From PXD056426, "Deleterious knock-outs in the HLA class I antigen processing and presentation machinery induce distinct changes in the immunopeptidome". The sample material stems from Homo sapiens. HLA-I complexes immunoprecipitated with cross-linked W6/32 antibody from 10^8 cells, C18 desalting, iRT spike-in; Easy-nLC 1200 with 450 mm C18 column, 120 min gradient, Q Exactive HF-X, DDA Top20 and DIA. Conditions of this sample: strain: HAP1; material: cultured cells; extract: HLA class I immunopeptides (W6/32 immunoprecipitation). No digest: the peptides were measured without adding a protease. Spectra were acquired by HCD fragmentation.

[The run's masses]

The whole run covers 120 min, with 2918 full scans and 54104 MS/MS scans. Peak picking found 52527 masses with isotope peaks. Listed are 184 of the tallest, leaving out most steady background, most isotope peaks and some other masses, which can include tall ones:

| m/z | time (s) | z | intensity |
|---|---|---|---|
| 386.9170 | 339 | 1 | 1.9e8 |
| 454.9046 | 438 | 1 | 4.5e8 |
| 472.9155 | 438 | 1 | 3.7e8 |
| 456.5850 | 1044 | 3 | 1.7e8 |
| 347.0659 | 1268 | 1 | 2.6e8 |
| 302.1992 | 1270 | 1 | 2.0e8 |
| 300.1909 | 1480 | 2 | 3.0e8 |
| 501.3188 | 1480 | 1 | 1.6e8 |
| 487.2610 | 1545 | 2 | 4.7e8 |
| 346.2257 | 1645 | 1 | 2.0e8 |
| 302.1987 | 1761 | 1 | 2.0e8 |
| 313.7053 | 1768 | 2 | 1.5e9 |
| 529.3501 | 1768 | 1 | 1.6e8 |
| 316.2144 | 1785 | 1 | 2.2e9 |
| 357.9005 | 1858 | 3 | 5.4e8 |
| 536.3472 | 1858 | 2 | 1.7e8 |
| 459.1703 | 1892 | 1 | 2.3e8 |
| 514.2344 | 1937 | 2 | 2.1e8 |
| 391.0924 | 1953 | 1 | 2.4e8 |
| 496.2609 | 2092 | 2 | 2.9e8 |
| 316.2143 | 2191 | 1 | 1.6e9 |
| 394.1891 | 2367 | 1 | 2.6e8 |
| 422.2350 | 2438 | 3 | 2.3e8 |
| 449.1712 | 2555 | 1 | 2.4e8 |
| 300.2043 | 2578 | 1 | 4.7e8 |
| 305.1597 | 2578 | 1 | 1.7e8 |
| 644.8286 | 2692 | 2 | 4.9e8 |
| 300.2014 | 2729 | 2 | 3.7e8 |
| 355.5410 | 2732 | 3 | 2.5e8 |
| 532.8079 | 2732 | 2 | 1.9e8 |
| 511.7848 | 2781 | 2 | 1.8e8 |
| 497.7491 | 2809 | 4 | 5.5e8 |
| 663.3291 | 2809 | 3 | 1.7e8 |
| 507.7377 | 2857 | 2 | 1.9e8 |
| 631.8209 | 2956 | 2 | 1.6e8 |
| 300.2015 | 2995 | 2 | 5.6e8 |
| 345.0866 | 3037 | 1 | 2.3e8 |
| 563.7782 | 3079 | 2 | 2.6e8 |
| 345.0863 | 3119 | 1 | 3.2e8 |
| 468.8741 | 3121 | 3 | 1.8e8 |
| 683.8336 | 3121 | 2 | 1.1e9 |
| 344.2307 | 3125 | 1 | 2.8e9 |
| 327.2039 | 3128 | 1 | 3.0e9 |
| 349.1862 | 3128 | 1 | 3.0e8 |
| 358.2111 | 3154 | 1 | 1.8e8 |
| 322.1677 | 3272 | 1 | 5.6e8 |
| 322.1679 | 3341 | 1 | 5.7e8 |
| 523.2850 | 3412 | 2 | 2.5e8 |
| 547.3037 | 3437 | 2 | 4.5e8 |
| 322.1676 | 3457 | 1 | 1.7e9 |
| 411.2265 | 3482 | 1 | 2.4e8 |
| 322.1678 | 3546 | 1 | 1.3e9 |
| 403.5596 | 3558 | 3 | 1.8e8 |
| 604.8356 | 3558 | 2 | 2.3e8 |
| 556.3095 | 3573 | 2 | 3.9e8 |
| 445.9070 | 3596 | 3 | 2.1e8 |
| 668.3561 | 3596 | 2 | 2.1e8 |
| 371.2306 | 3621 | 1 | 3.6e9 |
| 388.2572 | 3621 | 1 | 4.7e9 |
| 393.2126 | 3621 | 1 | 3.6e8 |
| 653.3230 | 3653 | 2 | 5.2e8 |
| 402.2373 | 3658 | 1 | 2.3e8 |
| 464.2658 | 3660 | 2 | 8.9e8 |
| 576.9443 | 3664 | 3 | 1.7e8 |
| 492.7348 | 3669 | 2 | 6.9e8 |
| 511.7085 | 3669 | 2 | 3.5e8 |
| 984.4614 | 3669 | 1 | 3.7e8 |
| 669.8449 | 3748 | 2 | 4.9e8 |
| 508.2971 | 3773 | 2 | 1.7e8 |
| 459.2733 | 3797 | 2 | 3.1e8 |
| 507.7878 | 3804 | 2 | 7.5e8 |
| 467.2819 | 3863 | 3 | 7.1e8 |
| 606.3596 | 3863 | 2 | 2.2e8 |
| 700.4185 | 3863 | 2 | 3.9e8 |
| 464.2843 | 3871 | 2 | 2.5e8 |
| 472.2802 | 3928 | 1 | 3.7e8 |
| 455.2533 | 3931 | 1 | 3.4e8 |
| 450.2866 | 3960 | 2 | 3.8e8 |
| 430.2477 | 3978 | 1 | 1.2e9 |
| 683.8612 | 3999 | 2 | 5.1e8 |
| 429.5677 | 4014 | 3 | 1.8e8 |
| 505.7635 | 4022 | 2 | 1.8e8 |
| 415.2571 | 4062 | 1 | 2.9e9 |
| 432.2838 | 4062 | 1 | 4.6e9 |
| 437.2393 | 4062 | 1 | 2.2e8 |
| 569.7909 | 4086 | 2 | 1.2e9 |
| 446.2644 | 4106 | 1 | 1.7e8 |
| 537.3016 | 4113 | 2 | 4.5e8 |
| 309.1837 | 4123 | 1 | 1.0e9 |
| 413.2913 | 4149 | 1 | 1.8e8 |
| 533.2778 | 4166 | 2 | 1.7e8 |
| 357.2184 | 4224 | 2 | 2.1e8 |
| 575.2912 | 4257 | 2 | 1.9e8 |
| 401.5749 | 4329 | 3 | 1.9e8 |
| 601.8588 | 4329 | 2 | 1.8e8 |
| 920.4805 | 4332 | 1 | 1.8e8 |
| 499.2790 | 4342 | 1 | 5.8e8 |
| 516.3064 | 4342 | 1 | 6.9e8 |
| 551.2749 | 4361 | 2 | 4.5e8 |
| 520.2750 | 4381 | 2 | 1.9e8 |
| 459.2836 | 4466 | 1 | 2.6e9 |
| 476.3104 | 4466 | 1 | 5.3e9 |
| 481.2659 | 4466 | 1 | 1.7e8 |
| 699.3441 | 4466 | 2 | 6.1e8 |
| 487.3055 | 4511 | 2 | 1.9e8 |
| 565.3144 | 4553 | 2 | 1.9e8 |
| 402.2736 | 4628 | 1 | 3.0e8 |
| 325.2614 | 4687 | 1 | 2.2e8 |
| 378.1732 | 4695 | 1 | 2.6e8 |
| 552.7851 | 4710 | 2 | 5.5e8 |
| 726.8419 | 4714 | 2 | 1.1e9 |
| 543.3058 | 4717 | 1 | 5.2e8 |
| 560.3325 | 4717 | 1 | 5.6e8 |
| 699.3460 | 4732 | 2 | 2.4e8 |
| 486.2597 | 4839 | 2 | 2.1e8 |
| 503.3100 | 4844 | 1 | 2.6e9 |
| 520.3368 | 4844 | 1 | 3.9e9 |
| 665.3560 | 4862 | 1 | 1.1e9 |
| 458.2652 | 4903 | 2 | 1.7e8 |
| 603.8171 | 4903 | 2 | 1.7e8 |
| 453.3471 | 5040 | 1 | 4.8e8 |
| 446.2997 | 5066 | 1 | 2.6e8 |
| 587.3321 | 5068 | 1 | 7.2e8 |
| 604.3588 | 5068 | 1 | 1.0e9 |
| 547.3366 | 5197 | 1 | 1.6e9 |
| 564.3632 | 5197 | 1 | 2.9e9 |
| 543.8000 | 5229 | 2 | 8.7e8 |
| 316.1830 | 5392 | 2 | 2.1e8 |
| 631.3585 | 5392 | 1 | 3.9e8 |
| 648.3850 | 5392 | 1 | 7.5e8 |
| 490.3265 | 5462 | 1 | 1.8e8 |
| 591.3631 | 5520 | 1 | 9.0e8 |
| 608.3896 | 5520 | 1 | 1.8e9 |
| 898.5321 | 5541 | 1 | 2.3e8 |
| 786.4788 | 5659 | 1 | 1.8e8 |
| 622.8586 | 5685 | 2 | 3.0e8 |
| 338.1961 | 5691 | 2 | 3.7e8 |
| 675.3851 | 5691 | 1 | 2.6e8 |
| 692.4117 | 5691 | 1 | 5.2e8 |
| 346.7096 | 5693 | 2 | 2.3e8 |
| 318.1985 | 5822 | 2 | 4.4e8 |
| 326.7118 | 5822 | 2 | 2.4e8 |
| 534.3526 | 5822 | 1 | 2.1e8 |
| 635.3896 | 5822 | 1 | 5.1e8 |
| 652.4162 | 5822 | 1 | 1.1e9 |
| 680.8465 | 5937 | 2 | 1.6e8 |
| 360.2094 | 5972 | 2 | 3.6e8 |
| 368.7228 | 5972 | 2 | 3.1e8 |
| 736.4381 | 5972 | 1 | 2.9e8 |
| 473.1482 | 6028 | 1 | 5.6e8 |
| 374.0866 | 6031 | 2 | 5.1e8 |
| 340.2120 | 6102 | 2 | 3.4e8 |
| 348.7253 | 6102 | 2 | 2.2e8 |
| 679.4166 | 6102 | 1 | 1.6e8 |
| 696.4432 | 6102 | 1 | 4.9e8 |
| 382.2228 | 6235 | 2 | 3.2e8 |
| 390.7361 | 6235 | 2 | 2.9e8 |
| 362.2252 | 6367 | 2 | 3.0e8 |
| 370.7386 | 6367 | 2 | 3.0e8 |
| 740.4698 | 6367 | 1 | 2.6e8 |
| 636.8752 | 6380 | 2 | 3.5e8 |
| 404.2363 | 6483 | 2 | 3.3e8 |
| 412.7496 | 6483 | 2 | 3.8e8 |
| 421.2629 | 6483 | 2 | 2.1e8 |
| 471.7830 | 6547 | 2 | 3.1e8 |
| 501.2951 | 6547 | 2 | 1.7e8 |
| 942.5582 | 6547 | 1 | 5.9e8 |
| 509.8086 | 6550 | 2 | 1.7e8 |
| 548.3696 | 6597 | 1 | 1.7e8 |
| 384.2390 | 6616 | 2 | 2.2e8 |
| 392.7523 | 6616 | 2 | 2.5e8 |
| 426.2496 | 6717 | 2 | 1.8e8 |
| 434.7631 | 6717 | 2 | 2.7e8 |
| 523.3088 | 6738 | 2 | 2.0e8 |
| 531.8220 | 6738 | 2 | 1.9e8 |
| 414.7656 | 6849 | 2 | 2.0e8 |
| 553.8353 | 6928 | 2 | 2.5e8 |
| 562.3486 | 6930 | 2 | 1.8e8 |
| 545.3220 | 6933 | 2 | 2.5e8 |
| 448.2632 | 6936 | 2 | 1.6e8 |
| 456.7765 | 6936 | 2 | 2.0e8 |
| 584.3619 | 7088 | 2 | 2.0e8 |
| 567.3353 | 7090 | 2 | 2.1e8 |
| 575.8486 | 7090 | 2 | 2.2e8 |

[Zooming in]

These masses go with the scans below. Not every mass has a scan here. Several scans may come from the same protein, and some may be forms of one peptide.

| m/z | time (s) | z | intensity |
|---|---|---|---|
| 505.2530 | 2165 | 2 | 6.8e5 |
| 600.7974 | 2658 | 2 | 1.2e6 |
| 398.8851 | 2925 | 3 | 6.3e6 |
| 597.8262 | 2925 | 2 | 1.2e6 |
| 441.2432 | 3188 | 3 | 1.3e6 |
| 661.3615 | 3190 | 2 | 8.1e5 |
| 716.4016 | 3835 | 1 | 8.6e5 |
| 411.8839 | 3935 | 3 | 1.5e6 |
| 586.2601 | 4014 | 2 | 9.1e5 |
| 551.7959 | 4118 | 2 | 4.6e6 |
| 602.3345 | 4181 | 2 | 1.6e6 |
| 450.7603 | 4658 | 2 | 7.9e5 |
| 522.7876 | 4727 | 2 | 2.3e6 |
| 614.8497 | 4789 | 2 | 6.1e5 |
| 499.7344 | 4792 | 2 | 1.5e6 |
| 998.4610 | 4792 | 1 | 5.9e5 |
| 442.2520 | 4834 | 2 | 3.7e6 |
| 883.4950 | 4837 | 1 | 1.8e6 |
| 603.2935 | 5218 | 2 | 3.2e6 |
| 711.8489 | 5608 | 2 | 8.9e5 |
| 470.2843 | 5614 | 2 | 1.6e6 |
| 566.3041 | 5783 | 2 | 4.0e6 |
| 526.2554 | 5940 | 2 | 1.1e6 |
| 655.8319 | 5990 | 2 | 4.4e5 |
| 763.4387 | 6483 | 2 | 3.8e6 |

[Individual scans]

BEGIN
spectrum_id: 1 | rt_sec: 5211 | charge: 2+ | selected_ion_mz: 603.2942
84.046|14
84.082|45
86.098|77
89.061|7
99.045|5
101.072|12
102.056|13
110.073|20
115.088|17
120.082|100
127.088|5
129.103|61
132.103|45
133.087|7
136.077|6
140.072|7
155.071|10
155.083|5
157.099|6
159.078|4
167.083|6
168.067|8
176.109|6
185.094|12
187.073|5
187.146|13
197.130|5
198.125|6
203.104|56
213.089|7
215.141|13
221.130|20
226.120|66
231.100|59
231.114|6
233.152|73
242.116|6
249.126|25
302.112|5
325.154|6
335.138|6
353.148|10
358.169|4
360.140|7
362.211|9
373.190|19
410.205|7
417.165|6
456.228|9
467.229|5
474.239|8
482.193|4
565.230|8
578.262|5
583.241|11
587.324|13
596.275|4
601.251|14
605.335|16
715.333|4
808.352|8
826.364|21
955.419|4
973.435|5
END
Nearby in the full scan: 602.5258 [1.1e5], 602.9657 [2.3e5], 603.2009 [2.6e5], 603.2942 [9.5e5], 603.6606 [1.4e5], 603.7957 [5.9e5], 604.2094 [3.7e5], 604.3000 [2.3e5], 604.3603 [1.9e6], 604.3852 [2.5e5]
Likeliest peptide: TEEGPSPQFTL 99%
Fragment annotation: 120.082 -> imm. F; 86.098 -> imm. L/I; 233.152 -> y2; 226.120 -> internal PQ; 231.100 -> b2; 203.104 -> a2; 132.103 -> y1; 249.126 -> internal FT; 826.364 -> b8; 221.130 -> internal FT-28; 373.190 -> internal PQF; 605.335 -> y5; 84.046 -> imm. E-18; 601.251 -> b6; 215.141 -> y2-18; 102.056 -> imm. E; 587.324 -> y5-18; 101.072 -> imm. Q; 185.094 -> internal PS; 583.241 -> b6-18; 362.211 -> y3-18; 808.352 -> b8-18; 474.239 -> internal PQFT; 410.205 -> internal PSPQ; 213.089 -> b2-18; 360.140 -> b3; 157.099 -> internal PS-28; 198.125 -> internal PQ-28; 231.114 -> internal FT-18; 417.165 -> b4; 242.116 -> internal GPS; 167.083 -> internal PS-18; 127.088 -> internal GP-28; 973.435 -> b9; 155.083 -> internal GP; 187.073 -> internal EG; 159.078 -> internal EG-28; 955.419 -> b9-18

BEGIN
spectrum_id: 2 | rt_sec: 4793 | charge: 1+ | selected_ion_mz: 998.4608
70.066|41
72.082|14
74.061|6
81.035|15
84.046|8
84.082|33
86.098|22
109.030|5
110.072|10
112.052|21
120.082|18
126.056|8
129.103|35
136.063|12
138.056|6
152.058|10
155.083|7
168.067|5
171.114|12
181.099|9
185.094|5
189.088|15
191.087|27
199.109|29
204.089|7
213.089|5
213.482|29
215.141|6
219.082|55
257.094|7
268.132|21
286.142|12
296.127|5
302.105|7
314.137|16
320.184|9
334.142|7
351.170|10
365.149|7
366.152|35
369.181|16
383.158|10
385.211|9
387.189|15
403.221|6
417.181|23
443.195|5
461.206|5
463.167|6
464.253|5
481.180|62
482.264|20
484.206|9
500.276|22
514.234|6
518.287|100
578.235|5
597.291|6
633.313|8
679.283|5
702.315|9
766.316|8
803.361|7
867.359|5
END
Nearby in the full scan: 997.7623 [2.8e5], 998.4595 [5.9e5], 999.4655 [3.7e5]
Likeliest peptide: M(+15.99)AFDPTSTL 99%
Fragment annotation: 518.287 -> y5; 481.180 -> b4; 219.082 -> b2; 70.066 -> imm. P; 366.152 -> b3; 199.109 -> internal PT; 191.087 -> a2; 417.181 -> b4-64; 86.098 -> imm. L/I; 500.276 -> y5-18; 268.132 -> internal PTS-18; 120.082 -> imm. F; 314.137 -> internal DPT; 189.088 -> internal TS; 387.189 -> internal PTST; 171.114 -> internal PT-28; 286.142 -> internal PTS; 702.315 -> b7-64; 320.184 -> y3; 181.099 -> internal PT-18; 766.316 -> b7; 633.313 -> y6; 334.142 -> internal AFD; 155.083 -> b2-64; 803.361 -> b8-64; 463.167 -> b4-18; 514.234 -> b5-64; 215.141 -> y2-18; 74.061 -> imm. T; 403.221 -> y4-18; 185.094 -> internal DP-28; 867.359 -> b8; 679.283 -> b6; 578.235 -> b5; 461.206 -> internal FDPT; 213.089 -> internal DP; 296.127 -> internal DPT-18

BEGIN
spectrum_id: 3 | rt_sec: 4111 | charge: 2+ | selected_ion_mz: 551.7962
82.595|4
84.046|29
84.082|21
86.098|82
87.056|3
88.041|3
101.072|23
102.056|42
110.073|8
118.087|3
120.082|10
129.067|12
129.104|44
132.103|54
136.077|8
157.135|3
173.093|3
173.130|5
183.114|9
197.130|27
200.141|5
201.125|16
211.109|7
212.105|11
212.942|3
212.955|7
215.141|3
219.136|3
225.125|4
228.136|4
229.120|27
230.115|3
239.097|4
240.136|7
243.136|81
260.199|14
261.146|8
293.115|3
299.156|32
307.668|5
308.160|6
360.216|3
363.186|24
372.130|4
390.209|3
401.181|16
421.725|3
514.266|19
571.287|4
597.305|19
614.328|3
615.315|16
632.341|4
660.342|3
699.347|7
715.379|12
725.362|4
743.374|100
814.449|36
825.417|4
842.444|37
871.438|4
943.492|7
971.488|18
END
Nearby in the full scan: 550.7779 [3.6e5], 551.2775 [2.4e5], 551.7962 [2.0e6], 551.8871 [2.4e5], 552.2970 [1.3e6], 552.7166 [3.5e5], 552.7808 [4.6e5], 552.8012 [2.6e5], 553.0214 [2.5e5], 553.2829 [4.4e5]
Likeliest peptide: REDLTQVEL 99%
Fragment annotation: 743.374 -> b6; 86.098 -> imm. L/I; 243.136 -> y2-18; 132.103 -> y1; 102.056 -> imm. E; 842.444 -> b7; 814.449 -> a7; 299.156 -> b5-18^2; 84.046 -> imm. E-18; 197.130 -> internal LT-18; 229.120 -> internal DL; 363.186 -> b6-18^2; 101.072 -> imm. Q; 597.305 -> b5-18; 514.266 -> b4; 971.488 -> b8; 201.125 -> internal DL-28; 615.315 -> b5; 401.181 -> b3; 715.379 -> a6; 212.105 -> internal TQ-18; 261.146 -> y2; 943.492 -> a8; 308.160 -> b5^2; 200.141 -> internal QV-28; 725.362 -> b6-18; 825.417 -> b7-17; 228.136 -> internal QV; 421.725 -> b7^2; 230.115 -> internal TQ; 215.141 -> internal LT; 88.041 -> imm. D; 360.216 -> y3

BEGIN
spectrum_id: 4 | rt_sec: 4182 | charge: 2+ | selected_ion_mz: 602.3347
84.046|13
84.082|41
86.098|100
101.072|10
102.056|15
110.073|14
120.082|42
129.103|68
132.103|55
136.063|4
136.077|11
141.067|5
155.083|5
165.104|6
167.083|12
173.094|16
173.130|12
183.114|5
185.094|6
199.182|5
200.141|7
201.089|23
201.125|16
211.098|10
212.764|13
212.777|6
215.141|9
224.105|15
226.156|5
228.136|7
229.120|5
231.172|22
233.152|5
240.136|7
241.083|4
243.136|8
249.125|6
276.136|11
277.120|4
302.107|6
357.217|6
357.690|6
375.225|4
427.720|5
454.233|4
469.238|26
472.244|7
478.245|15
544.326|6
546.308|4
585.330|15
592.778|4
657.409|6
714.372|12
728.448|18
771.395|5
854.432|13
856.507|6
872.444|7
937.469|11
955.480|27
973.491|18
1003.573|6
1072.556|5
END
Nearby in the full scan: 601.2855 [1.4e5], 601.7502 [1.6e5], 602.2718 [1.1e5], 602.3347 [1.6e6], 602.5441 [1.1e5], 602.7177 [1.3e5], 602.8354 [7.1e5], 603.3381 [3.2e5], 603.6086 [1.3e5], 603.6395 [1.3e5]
Likeliest peptide: KEVDIEGTTVI 99%
Fragment annotation: 86.098 -> imm. L/I; 132.103 -> y1; 84.082 -> imm. K-17; 955.480 -> b9-18; 231.172 -> y2; 973.491 -> b9; 102.056 -> imm. E; 585.330 -> b5; 478.245 -> b9-18^2; 84.046 -> imm. E-18; 854.432 -> b8-18; 714.372 -> b6; 472.244 -> b4; 872.444 -> b8; 240.136 -> b2-18; 357.217 -> b3; 357.690 -> b6^2; 1072.556 -> b10; 427.720 -> b8-18^2; 771.395 -> b7; 454.233 -> b4-18

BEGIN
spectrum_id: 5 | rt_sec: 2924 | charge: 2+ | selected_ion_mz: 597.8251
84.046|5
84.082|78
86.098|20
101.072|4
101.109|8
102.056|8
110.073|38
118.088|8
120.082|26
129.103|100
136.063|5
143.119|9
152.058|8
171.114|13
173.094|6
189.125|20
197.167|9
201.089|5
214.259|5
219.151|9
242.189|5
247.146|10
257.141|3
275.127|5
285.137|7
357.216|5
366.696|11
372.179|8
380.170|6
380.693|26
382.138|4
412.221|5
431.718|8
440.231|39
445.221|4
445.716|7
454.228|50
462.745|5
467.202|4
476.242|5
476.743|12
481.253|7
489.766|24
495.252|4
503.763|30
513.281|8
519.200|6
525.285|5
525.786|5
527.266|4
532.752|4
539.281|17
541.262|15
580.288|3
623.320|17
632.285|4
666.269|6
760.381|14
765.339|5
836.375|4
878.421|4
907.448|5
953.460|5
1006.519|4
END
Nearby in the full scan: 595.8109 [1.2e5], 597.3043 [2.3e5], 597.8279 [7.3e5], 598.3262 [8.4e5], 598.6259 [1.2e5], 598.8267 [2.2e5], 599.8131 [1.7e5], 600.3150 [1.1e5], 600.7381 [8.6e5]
Likeliest peptide: KIDEHHFVAV 99%
Fragment annotation: 84.082 -> imm. K-17; 454.228 -> b7^2; 110.073 -> imm. H; 503.763 -> b8^2; 120.082 -> imm. F; 380.693 -> b6^2; 86.098 -> imm. L/I; 189.125 -> y2; 623.320 -> b5; 539.281 -> b9^2; 760.381 -> b6; 171.114 -> y2-18; 118.088 -> y1; 372.179 -> b6-17^2; 102.056 -> imm. E; 101.109 -> a1; 445.716 -> b7-17^2; 519.200 -> internal DEHH; 907.448 -> b7; 84.046 -> imm. E-18; 953.460 -> y8; 242.189 -> b2; 357.216 -> b3; 445.221 -> b7-18^2; 495.252 -> b8-17^2; 382.138 -> internal DEH; 1006.519 -> b8

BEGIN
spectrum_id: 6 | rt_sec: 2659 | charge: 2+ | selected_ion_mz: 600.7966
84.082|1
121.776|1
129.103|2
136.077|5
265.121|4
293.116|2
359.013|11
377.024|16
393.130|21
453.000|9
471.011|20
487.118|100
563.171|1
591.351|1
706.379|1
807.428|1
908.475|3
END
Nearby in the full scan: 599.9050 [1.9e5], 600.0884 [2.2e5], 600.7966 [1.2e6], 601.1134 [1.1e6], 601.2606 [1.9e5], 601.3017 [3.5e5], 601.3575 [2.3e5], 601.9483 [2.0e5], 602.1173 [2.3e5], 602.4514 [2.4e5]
Likeliest peptide: YETTDTTTRL 90%
Fragment annotation: 136.077 -> imm. Y; 265.121 -> a2; 908.475 -> y8; 293.116 -> b2; 591.351 -> y5; 807.428 -> y7; 706.379 -> y6

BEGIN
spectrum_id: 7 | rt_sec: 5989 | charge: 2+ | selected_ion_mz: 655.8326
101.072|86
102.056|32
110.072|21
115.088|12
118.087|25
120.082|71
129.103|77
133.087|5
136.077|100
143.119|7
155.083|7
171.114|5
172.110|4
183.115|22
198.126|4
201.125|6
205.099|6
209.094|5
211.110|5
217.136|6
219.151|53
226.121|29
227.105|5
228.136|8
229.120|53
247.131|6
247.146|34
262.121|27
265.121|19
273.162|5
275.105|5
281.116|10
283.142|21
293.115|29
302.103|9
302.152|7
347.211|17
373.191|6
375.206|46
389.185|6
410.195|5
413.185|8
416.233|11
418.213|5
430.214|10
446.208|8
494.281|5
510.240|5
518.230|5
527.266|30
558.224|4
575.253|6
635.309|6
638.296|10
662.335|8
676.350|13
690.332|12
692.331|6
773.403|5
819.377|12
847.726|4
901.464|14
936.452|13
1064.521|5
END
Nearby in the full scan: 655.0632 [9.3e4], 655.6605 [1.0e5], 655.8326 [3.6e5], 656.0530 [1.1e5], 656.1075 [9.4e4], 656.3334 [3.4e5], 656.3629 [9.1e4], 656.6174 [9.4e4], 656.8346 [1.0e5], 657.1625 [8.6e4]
Likeliest peptide: FVQPFGPQYEV 99%
Fragment annotation: 136.077 -> imm. Y; 101.072 -> imm. Q; 120.082 -> imm. F; 219.151 -> a2; 229.120 -> y2-18; 375.206 -> b3; 247.146 -> b2; 102.056 -> imm. E; 527.266 -> internal PFGPQ; 226.121 -> internal QP; 293.115 -> internal YE; 118.087 -> y1; 283.142 -> internal GPQ; 265.121 -> internal YE-28; 347.211 -> a3; 901.464 -> b8; 676.350 -> b6; 936.452 -> y8; 690.332 -> internal PFGPQY; 430.214 -> internal QPFG; 446.208 -> internal GPQY; 228.136 -> internal VQ; 155.083 -> internal GP; 302.152 -> internal PFG; 389.185 -> internal PQY; 373.191 -> internal QPF; 247.131 -> y2; 205.099 -> internal FG; 692.331 -> y6; 635.309 -> y5; 773.403 -> b7; 518.230 -> internal PQYE; 275.105 -> internal YE-18; 1064.521 -> b9; 410.195 -> y3; 198.126 -> internal QP-28

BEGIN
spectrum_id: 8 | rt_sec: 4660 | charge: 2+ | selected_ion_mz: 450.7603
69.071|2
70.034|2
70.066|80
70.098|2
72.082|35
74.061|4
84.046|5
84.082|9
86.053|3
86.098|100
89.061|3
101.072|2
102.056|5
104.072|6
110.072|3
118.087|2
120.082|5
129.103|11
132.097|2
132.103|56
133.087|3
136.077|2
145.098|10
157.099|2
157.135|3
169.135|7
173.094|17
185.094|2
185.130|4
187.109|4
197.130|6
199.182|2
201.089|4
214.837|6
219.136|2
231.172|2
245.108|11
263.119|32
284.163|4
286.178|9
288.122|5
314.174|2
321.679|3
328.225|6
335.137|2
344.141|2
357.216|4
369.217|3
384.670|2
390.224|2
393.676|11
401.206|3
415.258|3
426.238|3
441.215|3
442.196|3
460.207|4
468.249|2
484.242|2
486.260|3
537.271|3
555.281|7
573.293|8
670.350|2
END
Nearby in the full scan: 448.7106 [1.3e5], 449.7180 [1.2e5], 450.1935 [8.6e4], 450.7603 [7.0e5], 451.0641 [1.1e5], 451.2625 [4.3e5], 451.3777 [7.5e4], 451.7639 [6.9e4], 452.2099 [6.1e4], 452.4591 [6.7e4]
Likeliest peptide: TAIAESPVI 99%
Fragment annotation: 86.098 -> imm. L/I; 70.066 -> imm. P; 132.103 -> y1; 72.082 -> imm. V; 173.094 -> b2; 145.098 -> a2; 286.178 -> b3; 573.293 -> b6; 169.135 -> internal PV-28; 555.281 -> b6-18; 328.225 -> y3; 197.130 -> internal PV; 288.122 -> internal AES; 102.056 -> imm. E; 84.046 -> imm. E-18; 284.163 -> internal SPV; 74.061 -> a1; 201.089 -> internal AE; 357.216 -> b4; 185.130 -> internal AI; 157.135 -> internal AI-28; 401.206 -> internal IAES; 415.258 -> y4; 486.260 -> b5; 185.094 -> internal SP; 314.174 -> internal IAE; 670.350 -> b7; 468.249 -> b5-18; 157.099 -> internal SP-28; 231.172 -> y2

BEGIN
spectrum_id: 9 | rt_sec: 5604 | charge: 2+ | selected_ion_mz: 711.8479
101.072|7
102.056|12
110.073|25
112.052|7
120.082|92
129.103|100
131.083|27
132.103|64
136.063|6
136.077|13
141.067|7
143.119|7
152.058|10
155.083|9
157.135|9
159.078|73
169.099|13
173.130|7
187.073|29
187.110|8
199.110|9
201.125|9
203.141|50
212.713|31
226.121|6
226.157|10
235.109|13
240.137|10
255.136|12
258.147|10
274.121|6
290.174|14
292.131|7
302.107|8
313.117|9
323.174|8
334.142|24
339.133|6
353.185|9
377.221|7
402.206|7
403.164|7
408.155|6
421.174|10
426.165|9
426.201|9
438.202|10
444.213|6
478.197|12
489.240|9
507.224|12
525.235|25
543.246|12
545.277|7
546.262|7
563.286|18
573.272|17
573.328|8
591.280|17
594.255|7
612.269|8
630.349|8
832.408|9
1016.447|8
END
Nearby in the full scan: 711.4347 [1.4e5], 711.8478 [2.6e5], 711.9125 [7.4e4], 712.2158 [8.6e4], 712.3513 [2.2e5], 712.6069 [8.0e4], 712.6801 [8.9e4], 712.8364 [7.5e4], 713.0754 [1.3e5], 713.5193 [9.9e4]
Likeliest peptide: GEFSGISDGPSVSAL 99%
Fragment annotation: 120.082 -> imm. F; 159.078 -> a2; 132.103 -> y1; 203.141 -> y2; 187.073 -> b2; 334.142 -> b3; 563.286 -> a6; 573.272 -> b6-18; 591.280 -> b6; 290.174 -> y3; 235.109 -> internal FS; 169.099 -> internal SV-18; 102.056 -> imm. E; 478.197 -> b5; 421.174 -> b4; 240.137 -> internal SGI-18; 258.147 -> internal SGI; 201.125 -> internal IS; 155.083 -> internal GP; 832.408 -> y9; 1016.447 -> b11-18; 187.110 -> internal SV; 573.328 -> y6; 630.349 -> y7; 173.130 -> internal IS-28; 292.131 -> internal FSG; 403.164 -> b4-18; 274.121 -> internal FSG-18

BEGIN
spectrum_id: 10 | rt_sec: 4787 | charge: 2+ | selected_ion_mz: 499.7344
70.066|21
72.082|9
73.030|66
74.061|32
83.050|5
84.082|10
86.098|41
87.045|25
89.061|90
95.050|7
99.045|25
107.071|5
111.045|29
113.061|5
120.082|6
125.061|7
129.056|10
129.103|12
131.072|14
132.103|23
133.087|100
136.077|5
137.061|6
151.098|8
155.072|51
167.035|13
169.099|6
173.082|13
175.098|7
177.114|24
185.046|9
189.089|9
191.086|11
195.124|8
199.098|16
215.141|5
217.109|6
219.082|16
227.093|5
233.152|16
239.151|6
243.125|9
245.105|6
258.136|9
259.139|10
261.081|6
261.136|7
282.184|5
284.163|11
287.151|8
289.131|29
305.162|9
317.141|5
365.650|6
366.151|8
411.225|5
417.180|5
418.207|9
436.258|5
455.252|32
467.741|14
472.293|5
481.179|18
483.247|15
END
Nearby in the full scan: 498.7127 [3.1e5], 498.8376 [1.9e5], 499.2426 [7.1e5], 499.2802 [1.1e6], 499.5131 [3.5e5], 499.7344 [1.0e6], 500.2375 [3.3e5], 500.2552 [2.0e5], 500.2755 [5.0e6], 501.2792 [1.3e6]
Same neutral mass as scan 2, at another charge and at about the same time. Recurring here: scan 2's b2, b3 and b4.
Likeliest peptide: M(+15.99)AFDPTSTL 99%
Fragment annotation: 86.098 -> imm. L/I; 74.061 -> imm. T; 132.103 -> y1; 70.066 -> imm. P; 481.179 -> b4; 233.152 -> y2; 219.082 -> b2; 191.086 -> a2; 366.151 -> b3; 120.082 -> imm. F; 215.141 -> y2-18; 417.180 -> b4-64

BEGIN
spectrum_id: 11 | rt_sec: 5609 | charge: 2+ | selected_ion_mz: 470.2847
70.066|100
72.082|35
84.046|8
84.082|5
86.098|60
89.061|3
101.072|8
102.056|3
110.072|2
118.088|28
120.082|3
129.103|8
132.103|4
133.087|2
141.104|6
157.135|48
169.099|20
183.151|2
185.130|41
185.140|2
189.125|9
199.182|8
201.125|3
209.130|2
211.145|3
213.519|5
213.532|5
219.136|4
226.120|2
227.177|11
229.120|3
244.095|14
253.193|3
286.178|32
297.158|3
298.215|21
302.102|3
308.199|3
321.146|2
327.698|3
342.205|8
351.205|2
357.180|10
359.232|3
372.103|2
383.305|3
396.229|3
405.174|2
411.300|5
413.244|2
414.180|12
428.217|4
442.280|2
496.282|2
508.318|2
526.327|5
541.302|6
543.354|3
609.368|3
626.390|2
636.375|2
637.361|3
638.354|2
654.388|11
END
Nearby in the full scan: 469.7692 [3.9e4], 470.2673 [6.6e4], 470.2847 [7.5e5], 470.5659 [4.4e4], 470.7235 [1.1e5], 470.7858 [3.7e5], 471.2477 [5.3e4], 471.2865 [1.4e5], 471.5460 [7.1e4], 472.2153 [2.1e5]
Likeliest peptide: ALLLDQPAV 99%
Fragment annotation: 70.066 -> imm. P; 86.098 -> imm. L/I; 157.135 -> a2; 185.130 -> b2; 72.082 -> imm. V; 286.178 -> y3; 118.088 -> y1; 298.215 -> b3; 169.099 -> internal PA; 244.095 -> internal DQ; 654.388 -> b6; 227.177 -> internal LL; 357.180 -> internal LDQ; 189.125 -> y2; 199.182 -> internal LL-28; 84.046 -> imm. Q-17; 101.072 -> imm. Q; 342.205 -> internal LLD; 141.104 -> internal PA-28; 526.327 -> b5; 411.300 -> b4; 201.125 -> internal LD-28; 229.120 -> internal LD; 637.361 -> b6-17; 396.229 -> y4-18; 297.158 -> internal QPA; 383.305 -> a4; 626.390 -> a6; 508.318 -> b5-18; 636.375 -> b6-18; 638.354 -> b6-17 isotope; 226.120 -> internal QP

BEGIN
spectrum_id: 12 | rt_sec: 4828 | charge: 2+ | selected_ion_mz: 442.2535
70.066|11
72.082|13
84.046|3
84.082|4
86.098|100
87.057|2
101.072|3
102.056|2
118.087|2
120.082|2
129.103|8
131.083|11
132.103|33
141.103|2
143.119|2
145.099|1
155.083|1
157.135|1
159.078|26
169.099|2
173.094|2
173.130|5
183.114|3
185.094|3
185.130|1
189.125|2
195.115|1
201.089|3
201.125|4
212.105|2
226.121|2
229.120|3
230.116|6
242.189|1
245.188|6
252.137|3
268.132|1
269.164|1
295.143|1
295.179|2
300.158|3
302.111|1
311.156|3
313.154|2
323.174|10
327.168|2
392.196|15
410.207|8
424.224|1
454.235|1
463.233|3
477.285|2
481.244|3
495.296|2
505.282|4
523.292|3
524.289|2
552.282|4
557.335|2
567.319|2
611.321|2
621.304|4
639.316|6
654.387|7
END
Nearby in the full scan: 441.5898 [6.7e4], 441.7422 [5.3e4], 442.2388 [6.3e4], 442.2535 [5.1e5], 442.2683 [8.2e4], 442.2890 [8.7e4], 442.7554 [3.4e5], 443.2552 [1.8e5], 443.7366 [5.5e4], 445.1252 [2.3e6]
Likeliest peptide: SAAPPGASLL 99%
Fragment annotation: 86.098 -> imm. L/I; 132.103 -> y1; 159.078 -> b2; 70.066 -> imm. P; 131.083 -> a2; 323.174 -> internal APPG; 410.207 -> internal PPGAS; 654.387 -> y7; 639.316 -> b8; 230.116 -> b3; 245.188 -> y2; 173.130 -> internal SL-28; 201.125 -> internal SL; 552.282 -> b7; 621.304 -> b8-18; 463.233 -> b6-18; 481.244 -> b6; 183.114 -> internal SL-18; 252.137 -> internal PPG; 523.292 -> internal PPGASL; 557.335 -> y6; 212.105 -> b3-18; 327.168 -> b4; 226.121 -> internal PGA; 611.321 -> a8; 169.099 -> internal AP; 524.289 -> a7; 313.154 -> internal PGAS; 141.103 -> internal AP-28; 155.083 -> internal PG; 424.224 -> b5; 195.115 -> internal PP

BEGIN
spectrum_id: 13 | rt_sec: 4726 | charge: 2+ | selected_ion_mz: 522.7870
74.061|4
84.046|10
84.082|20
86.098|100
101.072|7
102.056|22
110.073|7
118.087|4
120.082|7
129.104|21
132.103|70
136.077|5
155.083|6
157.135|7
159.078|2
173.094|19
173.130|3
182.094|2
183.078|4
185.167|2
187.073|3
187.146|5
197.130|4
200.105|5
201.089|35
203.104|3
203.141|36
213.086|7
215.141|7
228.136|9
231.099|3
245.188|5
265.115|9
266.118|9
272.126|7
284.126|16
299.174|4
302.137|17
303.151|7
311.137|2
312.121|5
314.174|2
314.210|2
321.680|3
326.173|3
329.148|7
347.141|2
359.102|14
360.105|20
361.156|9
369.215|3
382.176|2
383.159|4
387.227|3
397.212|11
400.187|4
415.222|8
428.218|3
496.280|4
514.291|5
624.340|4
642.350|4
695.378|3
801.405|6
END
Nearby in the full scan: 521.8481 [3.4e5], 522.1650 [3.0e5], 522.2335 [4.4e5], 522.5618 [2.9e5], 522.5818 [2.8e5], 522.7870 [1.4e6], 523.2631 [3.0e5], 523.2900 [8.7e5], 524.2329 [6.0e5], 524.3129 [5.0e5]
Likeliest peptide: AETIVQAEAL 99%
Fragment annotation: 86.098 -> imm. L/I; 132.103 -> y1; 203.141 -> y2; 201.089 -> b2; 102.056 -> imm. E; 173.094 -> a2; 302.137 -> b3; 284.126 -> b3-18; 397.212 -> b4-18; 84.046 -> imm. E-18; 228.136 -> internal VQ; 415.222 -> b4; 213.086 -> internal ET-18; 215.141 -> internal TI; 329.148 -> internal QAE; 272.126 -> internal AEA; 101.072 -> imm. Q; 200.105 -> internal QA; 187.146 -> internal TI-28; 514.291 -> b5; 183.078 -> b2-18; 299.174 -> internal VQA; 624.340 -> b6-18; 74.061 -> imm. T; 400.187 -> internal QAEA; 496.280 -> b5-18; 642.350 -> b6; 197.130 -> internal TI-18; 231.099 -> internal ET; 695.378 -> b7-18; 203.104 -> internal ET-28; 428.218 -> internal VQAE; 387.227 -> a4; 314.174 -> y3-18; 311.137 -> internal QAE-18; 314.210 -> internal TIV

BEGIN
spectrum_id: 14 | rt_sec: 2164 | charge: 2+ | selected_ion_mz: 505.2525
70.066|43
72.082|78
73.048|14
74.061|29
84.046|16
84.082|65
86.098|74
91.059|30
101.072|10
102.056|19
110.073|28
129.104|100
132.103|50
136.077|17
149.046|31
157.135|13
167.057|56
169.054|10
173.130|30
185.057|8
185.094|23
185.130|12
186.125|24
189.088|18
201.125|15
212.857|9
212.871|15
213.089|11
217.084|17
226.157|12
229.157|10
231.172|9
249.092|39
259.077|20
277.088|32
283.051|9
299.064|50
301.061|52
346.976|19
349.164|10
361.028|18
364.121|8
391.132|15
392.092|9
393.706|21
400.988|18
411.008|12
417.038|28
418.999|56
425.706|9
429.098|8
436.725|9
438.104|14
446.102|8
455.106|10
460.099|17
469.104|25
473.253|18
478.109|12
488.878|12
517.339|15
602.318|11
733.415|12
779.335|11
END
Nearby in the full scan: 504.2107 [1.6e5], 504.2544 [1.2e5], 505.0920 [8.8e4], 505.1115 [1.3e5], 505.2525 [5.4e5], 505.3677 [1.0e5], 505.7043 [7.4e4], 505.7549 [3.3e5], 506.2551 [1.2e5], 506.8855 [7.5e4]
Likeliest peptide: M(+15.99)ESEGKTVL 99%
Fragment annotation: 72.082 -> imm. V; 86.098 -> imm. L/I; 84.082 -> imm. K-17; 132.103 -> y1; 249.092 -> a2; 277.088 -> b2; 74.061 -> imm. T; 259.077 -> b2-18; 102.056 -> imm. E; 473.253 -> precursor-64^2; 84.046 -> imm. E-18; 517.339 -> y5; 733.415 -> y7; 213.089 -> b2-64; 779.335 -> b7; 231.172 -> y2; 364.121 -> b3

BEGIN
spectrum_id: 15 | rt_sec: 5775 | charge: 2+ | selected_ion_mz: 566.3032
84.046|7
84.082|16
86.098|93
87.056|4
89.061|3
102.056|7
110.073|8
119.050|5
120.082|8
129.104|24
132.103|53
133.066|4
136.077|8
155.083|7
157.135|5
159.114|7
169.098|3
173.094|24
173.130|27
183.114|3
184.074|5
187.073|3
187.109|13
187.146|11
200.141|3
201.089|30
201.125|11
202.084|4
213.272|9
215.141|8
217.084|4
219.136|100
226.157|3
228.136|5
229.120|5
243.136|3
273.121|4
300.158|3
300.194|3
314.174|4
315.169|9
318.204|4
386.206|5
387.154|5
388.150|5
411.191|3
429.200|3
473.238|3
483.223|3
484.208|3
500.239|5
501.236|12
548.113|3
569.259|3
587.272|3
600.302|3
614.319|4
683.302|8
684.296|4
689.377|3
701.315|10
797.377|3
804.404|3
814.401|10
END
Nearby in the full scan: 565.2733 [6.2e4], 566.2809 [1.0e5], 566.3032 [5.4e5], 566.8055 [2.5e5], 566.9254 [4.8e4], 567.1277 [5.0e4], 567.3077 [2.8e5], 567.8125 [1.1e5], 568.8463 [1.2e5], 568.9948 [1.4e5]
Likeliest peptide: AEIDASNIVSL 99%
Fragment annotation: 219.136 -> y2; 86.098 -> imm. L/I; 132.103 -> y1; 201.089 -> b2; 173.094 -> a2; 187.109 -> internal VS; 201.125 -> y2-18; 701.315 -> b7; 814.401 -> b8; 315.169 -> internal SNI; 683.302 -> b7-18; 215.141 -> internal EI-28; 84.046 -> imm. E-18; 159.114 -> internal VS-28; 102.056 -> imm. E; 388.150 -> internal DASN; 228.136 -> internal NI; 184.074 -> internal SN-18; 229.120 -> internal ID; 500.239 -> b5; 386.206 -> internal ASNI; 202.084 -> internal SN; 318.204 -> y3; 87.056 -> imm. N; 273.121 -> internal ASN; 314.174 -> b3; 684.296 -> b7-17; 300.158 -> internal IDA; 300.194 -> y3-18; 797.377 -> b8-17; 411.191 -> b4-18; 429.200 -> b4; 200.141 -> internal NI-28; 187.073 -> internal DA; 169.098 -> internal VS-18; 569.259 -> b6-18; 243.136 -> internal EI; 587.272 -> b6

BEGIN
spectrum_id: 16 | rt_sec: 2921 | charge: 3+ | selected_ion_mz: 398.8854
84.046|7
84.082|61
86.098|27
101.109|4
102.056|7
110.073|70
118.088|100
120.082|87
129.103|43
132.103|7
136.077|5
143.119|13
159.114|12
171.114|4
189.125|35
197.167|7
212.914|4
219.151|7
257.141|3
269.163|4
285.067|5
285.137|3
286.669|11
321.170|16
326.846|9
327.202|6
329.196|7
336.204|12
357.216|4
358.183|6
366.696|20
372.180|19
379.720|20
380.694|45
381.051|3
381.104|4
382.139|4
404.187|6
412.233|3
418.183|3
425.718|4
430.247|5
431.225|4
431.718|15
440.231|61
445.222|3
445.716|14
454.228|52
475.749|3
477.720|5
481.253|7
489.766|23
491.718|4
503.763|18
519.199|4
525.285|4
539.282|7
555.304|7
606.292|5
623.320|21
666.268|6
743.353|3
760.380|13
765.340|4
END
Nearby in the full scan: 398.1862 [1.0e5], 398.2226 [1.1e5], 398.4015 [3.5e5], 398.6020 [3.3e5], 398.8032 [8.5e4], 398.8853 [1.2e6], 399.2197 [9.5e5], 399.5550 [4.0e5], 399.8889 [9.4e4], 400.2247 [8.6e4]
The same neutral mass as scan 5, at another charge and at about the same time. The peaks in common include scan 5's b5, b6, b6^2, b7^2, b8^2, b9^2, y1 and y2.
Likeliest peptide: KIDEHHFVAV 99%
Fragment annotation: 118.088 -> y1; 120.082 -> imm. F; 110.073 -> imm. H; 84.082 -> imm. K-17; 454.228 -> b7^2; 380.694 -> b6^2; 189.125 -> y2; 86.098 -> imm. L/I; 623.320 -> b5; 372.180 -> b6-17^2; 503.763 -> b8^2; 445.716 -> b7-17^2; 760.380 -> b6; 286.669 -> y5^2; 539.282 -> b9^2; 102.056 -> imm. E; 84.046 -> imm. E-18; 606.292 -> b5-17; 357.216 -> b3; 171.114 -> y2-18; 519.199 -> internal DEHH; 101.109 -> a1; 382.139 -> internal DEH; 285.137 -> internal HF; 257.141 -> internal HF-28; 445.222 -> b7-18^2; 743.353 -> b6-17

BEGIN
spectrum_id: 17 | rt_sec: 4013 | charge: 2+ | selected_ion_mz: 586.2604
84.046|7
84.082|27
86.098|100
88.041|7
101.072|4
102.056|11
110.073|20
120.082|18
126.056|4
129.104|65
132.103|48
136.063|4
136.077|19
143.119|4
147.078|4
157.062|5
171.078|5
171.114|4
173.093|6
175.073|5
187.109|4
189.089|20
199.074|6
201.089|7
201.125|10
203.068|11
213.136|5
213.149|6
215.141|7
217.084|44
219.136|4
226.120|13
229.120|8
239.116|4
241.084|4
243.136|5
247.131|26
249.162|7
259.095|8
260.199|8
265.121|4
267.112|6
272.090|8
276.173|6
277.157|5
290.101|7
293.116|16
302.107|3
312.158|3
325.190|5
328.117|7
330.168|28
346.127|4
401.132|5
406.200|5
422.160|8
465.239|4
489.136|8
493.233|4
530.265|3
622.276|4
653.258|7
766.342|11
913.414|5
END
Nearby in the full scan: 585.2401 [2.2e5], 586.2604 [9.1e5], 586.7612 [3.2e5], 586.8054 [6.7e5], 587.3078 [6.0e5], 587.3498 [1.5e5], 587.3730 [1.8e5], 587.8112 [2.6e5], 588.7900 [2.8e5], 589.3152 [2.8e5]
Likeliest peptide: SELYEESSDL 99%
Fragment annotation: 86.098 -> imm. L/I; 132.103 -> y1; 217.084 -> b2; 330.168 -> b3; 247.131 -> y2; 189.089 -> a2; 136.077 -> imm. Y; 293.116 -> internal YE; 203.068 -> internal SD; 102.056 -> imm. E; 259.095 -> internal EE; 229.120 -> y2-18; 272.090 -> internal SSD-18; 422.160 -> internal YEE; 88.041 -> imm. D; 290.101 -> internal SSD; 328.117 -> internal EES-18; 84.046 -> imm. E-18; 249.162 -> internal LY-28; 215.141 -> internal EL-28; 199.074 -> b2-18; 243.136 -> internal EL; 406.200 -> internal ELY; 157.062 -> internal SS-18; 175.073 -> internal SS; 277.157 -> internal LY; 493.233 -> b4; 265.121 -> internal YE-28; 622.276 -> b5; 147.078 -> internal SS-28; 465.239 -> a4; 346.127 -> internal EES; 241.084 -> internal EE-18; 312.158 -> b3-18

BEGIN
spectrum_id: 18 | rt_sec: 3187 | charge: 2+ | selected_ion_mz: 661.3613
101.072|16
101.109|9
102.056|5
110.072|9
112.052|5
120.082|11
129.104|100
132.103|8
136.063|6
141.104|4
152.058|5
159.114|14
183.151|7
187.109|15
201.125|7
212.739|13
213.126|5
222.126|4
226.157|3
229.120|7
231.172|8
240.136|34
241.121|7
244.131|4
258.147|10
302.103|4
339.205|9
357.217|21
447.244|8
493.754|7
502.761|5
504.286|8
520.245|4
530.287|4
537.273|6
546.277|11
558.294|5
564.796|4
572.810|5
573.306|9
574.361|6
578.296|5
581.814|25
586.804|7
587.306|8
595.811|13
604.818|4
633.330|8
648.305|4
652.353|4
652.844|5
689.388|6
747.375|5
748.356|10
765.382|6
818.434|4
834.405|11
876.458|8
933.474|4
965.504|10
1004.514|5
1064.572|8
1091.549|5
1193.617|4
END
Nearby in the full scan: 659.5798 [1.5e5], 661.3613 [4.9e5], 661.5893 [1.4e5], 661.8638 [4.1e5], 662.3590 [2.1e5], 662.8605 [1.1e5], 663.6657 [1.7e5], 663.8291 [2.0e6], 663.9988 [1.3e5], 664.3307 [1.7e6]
Likeliest peptide: KEVFEDKQSVL 99%
Fragment annotation: 240.136 -> b2-18; 357.217 -> b3; 101.072 -> imm. Q; 187.109 -> internal SV; 159.114 -> internal SV-28; 595.811 -> b10^2; 120.082 -> imm. F; 546.277 -> b9^2; 258.147 -> b2; 748.356 -> b6; 965.504 -> y8; 101.109 -> a1; 339.205 -> b3-18; 876.458 -> b7; 1064.572 -> y9; 633.330 -> b5; 587.306 -> b10-18^2 isotope; 504.286 -> b4; 132.103 -> y1; 231.172 -> y2; 493.754 -> b8-18^2; 241.121 -> b2-17; 586.804 -> b10-18^2; 201.125 -> internal EV-28; 229.120 -> internal EV; 574.361 -> y5; 537.273 -> b9-18^2; 689.388 -> y6; 1004.514 -> b8; 102.056 -> imm. E; 502.761 -> b8^2; 652.844 -> precursor-17^2; 1091.549 -> b9; 1193.617 -> y10; 652.353 -> precursor-18^2; 520.245 -> internal FEDK; 818.434 -> y7; 244.131 -> internal DK

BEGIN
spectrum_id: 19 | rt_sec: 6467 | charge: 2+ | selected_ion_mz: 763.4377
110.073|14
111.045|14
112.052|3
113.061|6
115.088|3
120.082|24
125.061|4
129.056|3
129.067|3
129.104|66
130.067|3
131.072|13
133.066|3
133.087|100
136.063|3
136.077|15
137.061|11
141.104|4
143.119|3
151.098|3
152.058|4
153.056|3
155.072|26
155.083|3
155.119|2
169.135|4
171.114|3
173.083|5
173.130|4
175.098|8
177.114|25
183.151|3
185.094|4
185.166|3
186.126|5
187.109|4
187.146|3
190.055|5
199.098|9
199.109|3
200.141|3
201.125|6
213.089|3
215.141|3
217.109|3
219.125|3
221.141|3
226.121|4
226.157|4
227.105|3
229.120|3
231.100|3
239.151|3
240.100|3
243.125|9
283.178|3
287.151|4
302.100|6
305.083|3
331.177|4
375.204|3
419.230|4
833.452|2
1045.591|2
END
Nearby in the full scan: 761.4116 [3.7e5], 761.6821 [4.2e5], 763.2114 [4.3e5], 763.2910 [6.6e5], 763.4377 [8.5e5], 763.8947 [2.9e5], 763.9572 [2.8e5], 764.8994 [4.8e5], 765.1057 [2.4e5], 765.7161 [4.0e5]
Likeliest peptide: no peptide assigned

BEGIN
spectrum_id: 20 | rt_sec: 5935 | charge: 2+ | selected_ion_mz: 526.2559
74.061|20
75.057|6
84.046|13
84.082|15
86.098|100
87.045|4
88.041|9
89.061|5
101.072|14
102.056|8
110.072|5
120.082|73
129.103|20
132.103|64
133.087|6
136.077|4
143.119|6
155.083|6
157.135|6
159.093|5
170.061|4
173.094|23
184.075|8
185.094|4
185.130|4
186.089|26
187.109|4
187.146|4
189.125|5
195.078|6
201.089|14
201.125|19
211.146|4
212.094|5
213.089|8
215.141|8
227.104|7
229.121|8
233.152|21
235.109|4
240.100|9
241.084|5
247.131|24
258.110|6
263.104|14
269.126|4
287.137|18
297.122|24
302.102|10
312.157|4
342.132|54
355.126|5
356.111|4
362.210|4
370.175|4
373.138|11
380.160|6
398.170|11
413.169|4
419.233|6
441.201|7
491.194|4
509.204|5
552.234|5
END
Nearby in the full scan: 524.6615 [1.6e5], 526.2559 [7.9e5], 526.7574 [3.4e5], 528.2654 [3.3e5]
Likeliest peptide: QEDITAFDL 99%
Fragment annotation: 86.098 -> imm. L/I; 120.082 -> imm. F; 132.103 -> y1; 247.131 -> y2; 74.061 -> imm. T; 101.072 -> a1; 84.046 -> imm. E-18; 373.138 -> b3; 240.100 -> b2-18; 88.041 -> imm. D; 229.121 -> y2-18; 102.056 -> imm. E; 258.110 -> b2; 241.084 -> b2-17; 355.126 -> b3-18; 356.111 -> b3-17

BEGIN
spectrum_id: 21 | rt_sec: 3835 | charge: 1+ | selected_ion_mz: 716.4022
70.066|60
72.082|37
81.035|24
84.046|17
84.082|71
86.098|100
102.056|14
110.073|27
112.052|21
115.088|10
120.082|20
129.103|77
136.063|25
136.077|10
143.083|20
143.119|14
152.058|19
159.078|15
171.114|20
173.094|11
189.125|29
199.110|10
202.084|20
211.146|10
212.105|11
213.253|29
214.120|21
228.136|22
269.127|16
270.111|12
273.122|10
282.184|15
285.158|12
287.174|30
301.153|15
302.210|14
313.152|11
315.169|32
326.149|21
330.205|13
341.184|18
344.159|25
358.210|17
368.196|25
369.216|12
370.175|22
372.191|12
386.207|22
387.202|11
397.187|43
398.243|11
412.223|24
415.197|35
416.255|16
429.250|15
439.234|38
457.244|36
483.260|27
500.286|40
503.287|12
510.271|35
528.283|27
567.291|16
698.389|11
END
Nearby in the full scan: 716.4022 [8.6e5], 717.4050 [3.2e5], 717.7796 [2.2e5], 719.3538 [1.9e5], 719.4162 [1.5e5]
Likeliest peptide: AAASGGLGL 90%
Fragment annotation: 86.098 -> imm. L/I; 397.187 -> b6-18; 500.286 -> a7; 415.197 -> b6; 510.271 -> b7-18; 315.169 -> internal SGGL; 189.125 -> y2; 528.283 -> b7; 228.136 -> internal GGL; 214.120 -> b3; 143.083 -> b2; 202.084 -> internal SGG; 171.114 -> y2-18; 416.255 -> y5; 567.291 -> b8-18; 301.153 -> b4; 302.210 -> y3; 285.158 -> internal GGLG; 503.287 -> y6; 387.202 -> a6; 698.389 -> precursor-18; 115.088 -> a2; 273.122 -> internal ASGG

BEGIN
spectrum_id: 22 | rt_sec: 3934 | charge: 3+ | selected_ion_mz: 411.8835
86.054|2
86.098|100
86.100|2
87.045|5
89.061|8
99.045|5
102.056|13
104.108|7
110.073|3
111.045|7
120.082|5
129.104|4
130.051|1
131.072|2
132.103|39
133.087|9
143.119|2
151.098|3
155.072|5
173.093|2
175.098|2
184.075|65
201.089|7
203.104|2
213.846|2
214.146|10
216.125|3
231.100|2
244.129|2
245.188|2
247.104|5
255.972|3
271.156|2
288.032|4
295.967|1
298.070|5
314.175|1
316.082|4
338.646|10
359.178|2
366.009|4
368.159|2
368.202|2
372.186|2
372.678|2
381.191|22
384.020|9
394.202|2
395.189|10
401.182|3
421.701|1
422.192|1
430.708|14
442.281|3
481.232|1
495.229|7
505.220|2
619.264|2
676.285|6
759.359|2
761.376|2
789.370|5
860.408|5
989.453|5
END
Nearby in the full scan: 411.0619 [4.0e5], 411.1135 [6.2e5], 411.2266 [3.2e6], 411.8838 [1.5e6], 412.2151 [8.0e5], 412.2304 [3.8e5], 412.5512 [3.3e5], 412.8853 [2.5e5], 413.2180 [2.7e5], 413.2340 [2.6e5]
Likeliest peptide: TEHHNGIAELL 99%
Fragment annotation: 86.098 -> imm. L/I; 132.103 -> y1; 430.708 -> b8^2; 102.056 -> imm. E; 395.189 -> b7^2; 338.646 -> b6^2; 201.089 -> internal AE; 495.229 -> b9^2; 676.285 -> b6; 789.370 -> b7; 860.408 -> b8; 989.453 -> b9; 110.073 -> imm. H; 203.104 -> a2; 173.093 -> internal AE-28; 619.264 -> b5; 505.220 -> b4; 231.100 -> b2; 761.376 -> a7; 368.159 -> b3; 245.188 -> y2; 422.192 -> b8-17^2; 314.175 -> internal IAE; 421.701 -> b8-18^2

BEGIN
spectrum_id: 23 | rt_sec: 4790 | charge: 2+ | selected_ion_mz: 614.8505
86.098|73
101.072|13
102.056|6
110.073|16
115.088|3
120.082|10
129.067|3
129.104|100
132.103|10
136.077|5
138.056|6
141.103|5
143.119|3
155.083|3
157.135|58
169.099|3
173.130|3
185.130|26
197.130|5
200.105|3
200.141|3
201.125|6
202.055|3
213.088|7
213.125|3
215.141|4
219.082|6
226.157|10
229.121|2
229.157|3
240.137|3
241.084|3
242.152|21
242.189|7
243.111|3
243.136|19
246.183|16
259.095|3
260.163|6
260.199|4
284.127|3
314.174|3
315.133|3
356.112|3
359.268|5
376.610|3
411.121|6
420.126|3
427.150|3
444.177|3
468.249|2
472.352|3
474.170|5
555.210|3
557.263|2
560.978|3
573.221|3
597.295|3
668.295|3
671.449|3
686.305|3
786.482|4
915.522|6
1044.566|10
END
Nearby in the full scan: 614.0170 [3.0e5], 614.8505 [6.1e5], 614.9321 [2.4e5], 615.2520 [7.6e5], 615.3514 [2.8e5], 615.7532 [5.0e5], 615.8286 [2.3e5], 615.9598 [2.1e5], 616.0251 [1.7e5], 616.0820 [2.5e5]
Likeliest peptide: ALEEDAQILKV 99%
Fragment annotation: 86.098 -> imm. L/I; 157.135 -> a2; 185.130 -> b2; 246.183 -> y2; 101.072 -> imm. Q; 1044.566 -> y9; 915.522 -> y8; 102.056 -> imm. E; 359.268 -> y3; 786.482 -> y7; 472.352 -> y4; 315.133 -> internal DAQ; 671.449 -> y6; 229.157 -> y2-17; 444.177 -> internal EDAQ; 314.174 -> b3

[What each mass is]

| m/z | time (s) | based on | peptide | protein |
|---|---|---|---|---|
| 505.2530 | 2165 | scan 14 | M(+15.99)ESEGKTVL | ICE1 |
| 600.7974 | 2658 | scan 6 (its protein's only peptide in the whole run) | YETTDTTTRL | XPO7 (rests on one peptide) |
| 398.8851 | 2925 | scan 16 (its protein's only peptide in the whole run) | KIDEHHFVAV | AASDHPPT (rests on one peptide) |
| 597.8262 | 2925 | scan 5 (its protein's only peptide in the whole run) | KIDEHHFVAV | AASDHPPT (rests on one peptide) |
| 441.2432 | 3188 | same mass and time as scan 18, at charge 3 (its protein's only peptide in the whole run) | KEVFEDKQSVL | RNF103 (rests on one peptide) |
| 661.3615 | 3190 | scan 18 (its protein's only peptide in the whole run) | KEVFEDKQSVL | RNF103 (rests on one peptide) |
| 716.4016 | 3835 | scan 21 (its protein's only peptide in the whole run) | AAASGGLGL | MSANTD2 (rests on one peptide) |
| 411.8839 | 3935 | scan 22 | TEHHNGIAELL | PPP2R5D (or a close relative) |
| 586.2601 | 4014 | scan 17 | SELYEESSDL | EID1 |
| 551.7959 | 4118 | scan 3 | REDLTQVEL | CEP192 |
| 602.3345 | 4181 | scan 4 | KEVDIEGTTVI | NFAT5 |
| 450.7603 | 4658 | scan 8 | TAIAESPVI | CEP192 |
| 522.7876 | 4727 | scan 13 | AETIVQAEAL | CEP192 |
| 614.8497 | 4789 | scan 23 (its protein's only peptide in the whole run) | ALEEDAQILKV | ARHGEF7 (or a close relative) (rests on one peptide) |
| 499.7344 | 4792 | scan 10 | M(+15.99)AFDPTSTL | TBL3 |
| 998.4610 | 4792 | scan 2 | M(+15.99)AFDPTSTL | TBL3 |
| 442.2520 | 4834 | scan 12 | SAAPPGASLL | AR |
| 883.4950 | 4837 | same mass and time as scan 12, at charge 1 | SAAPPGASLL | AR |
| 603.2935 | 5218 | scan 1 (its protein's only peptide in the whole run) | TEEGPSPQFTL | PDCD2L (rests on one peptide) |
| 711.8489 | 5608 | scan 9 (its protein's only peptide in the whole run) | GEFSGISDGPSVSAL | PARN (rests on one peptide) |
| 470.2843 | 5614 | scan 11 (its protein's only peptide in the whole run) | ALLLDQPAV | POLGARF (rests on one peptide) |
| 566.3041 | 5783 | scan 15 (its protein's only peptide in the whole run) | AEIDASNIVSL | NPAT (rests on one peptide) |
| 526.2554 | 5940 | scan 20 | QEDITAFDL | TBL3 |
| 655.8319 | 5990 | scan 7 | FVQPFGPQYEV | CEP192 |
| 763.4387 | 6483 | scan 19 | unknown | - |

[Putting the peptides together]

- Scans 2, 10 and 20: 2 peptides of Transducin beta-like protein 3 (TBL3, Q12788). These scans cover residues 66-74 and 115-123 of its 808 residues.
- Scans 3, 7, 8 and 13: 4 peptides of Centrosomal protein of 192 kDa (CEP192, Q8TEP8). These scans cover residues 1471-1480, 1487-1495, 1730-1740 and 2229-2237 of its 2537 residues.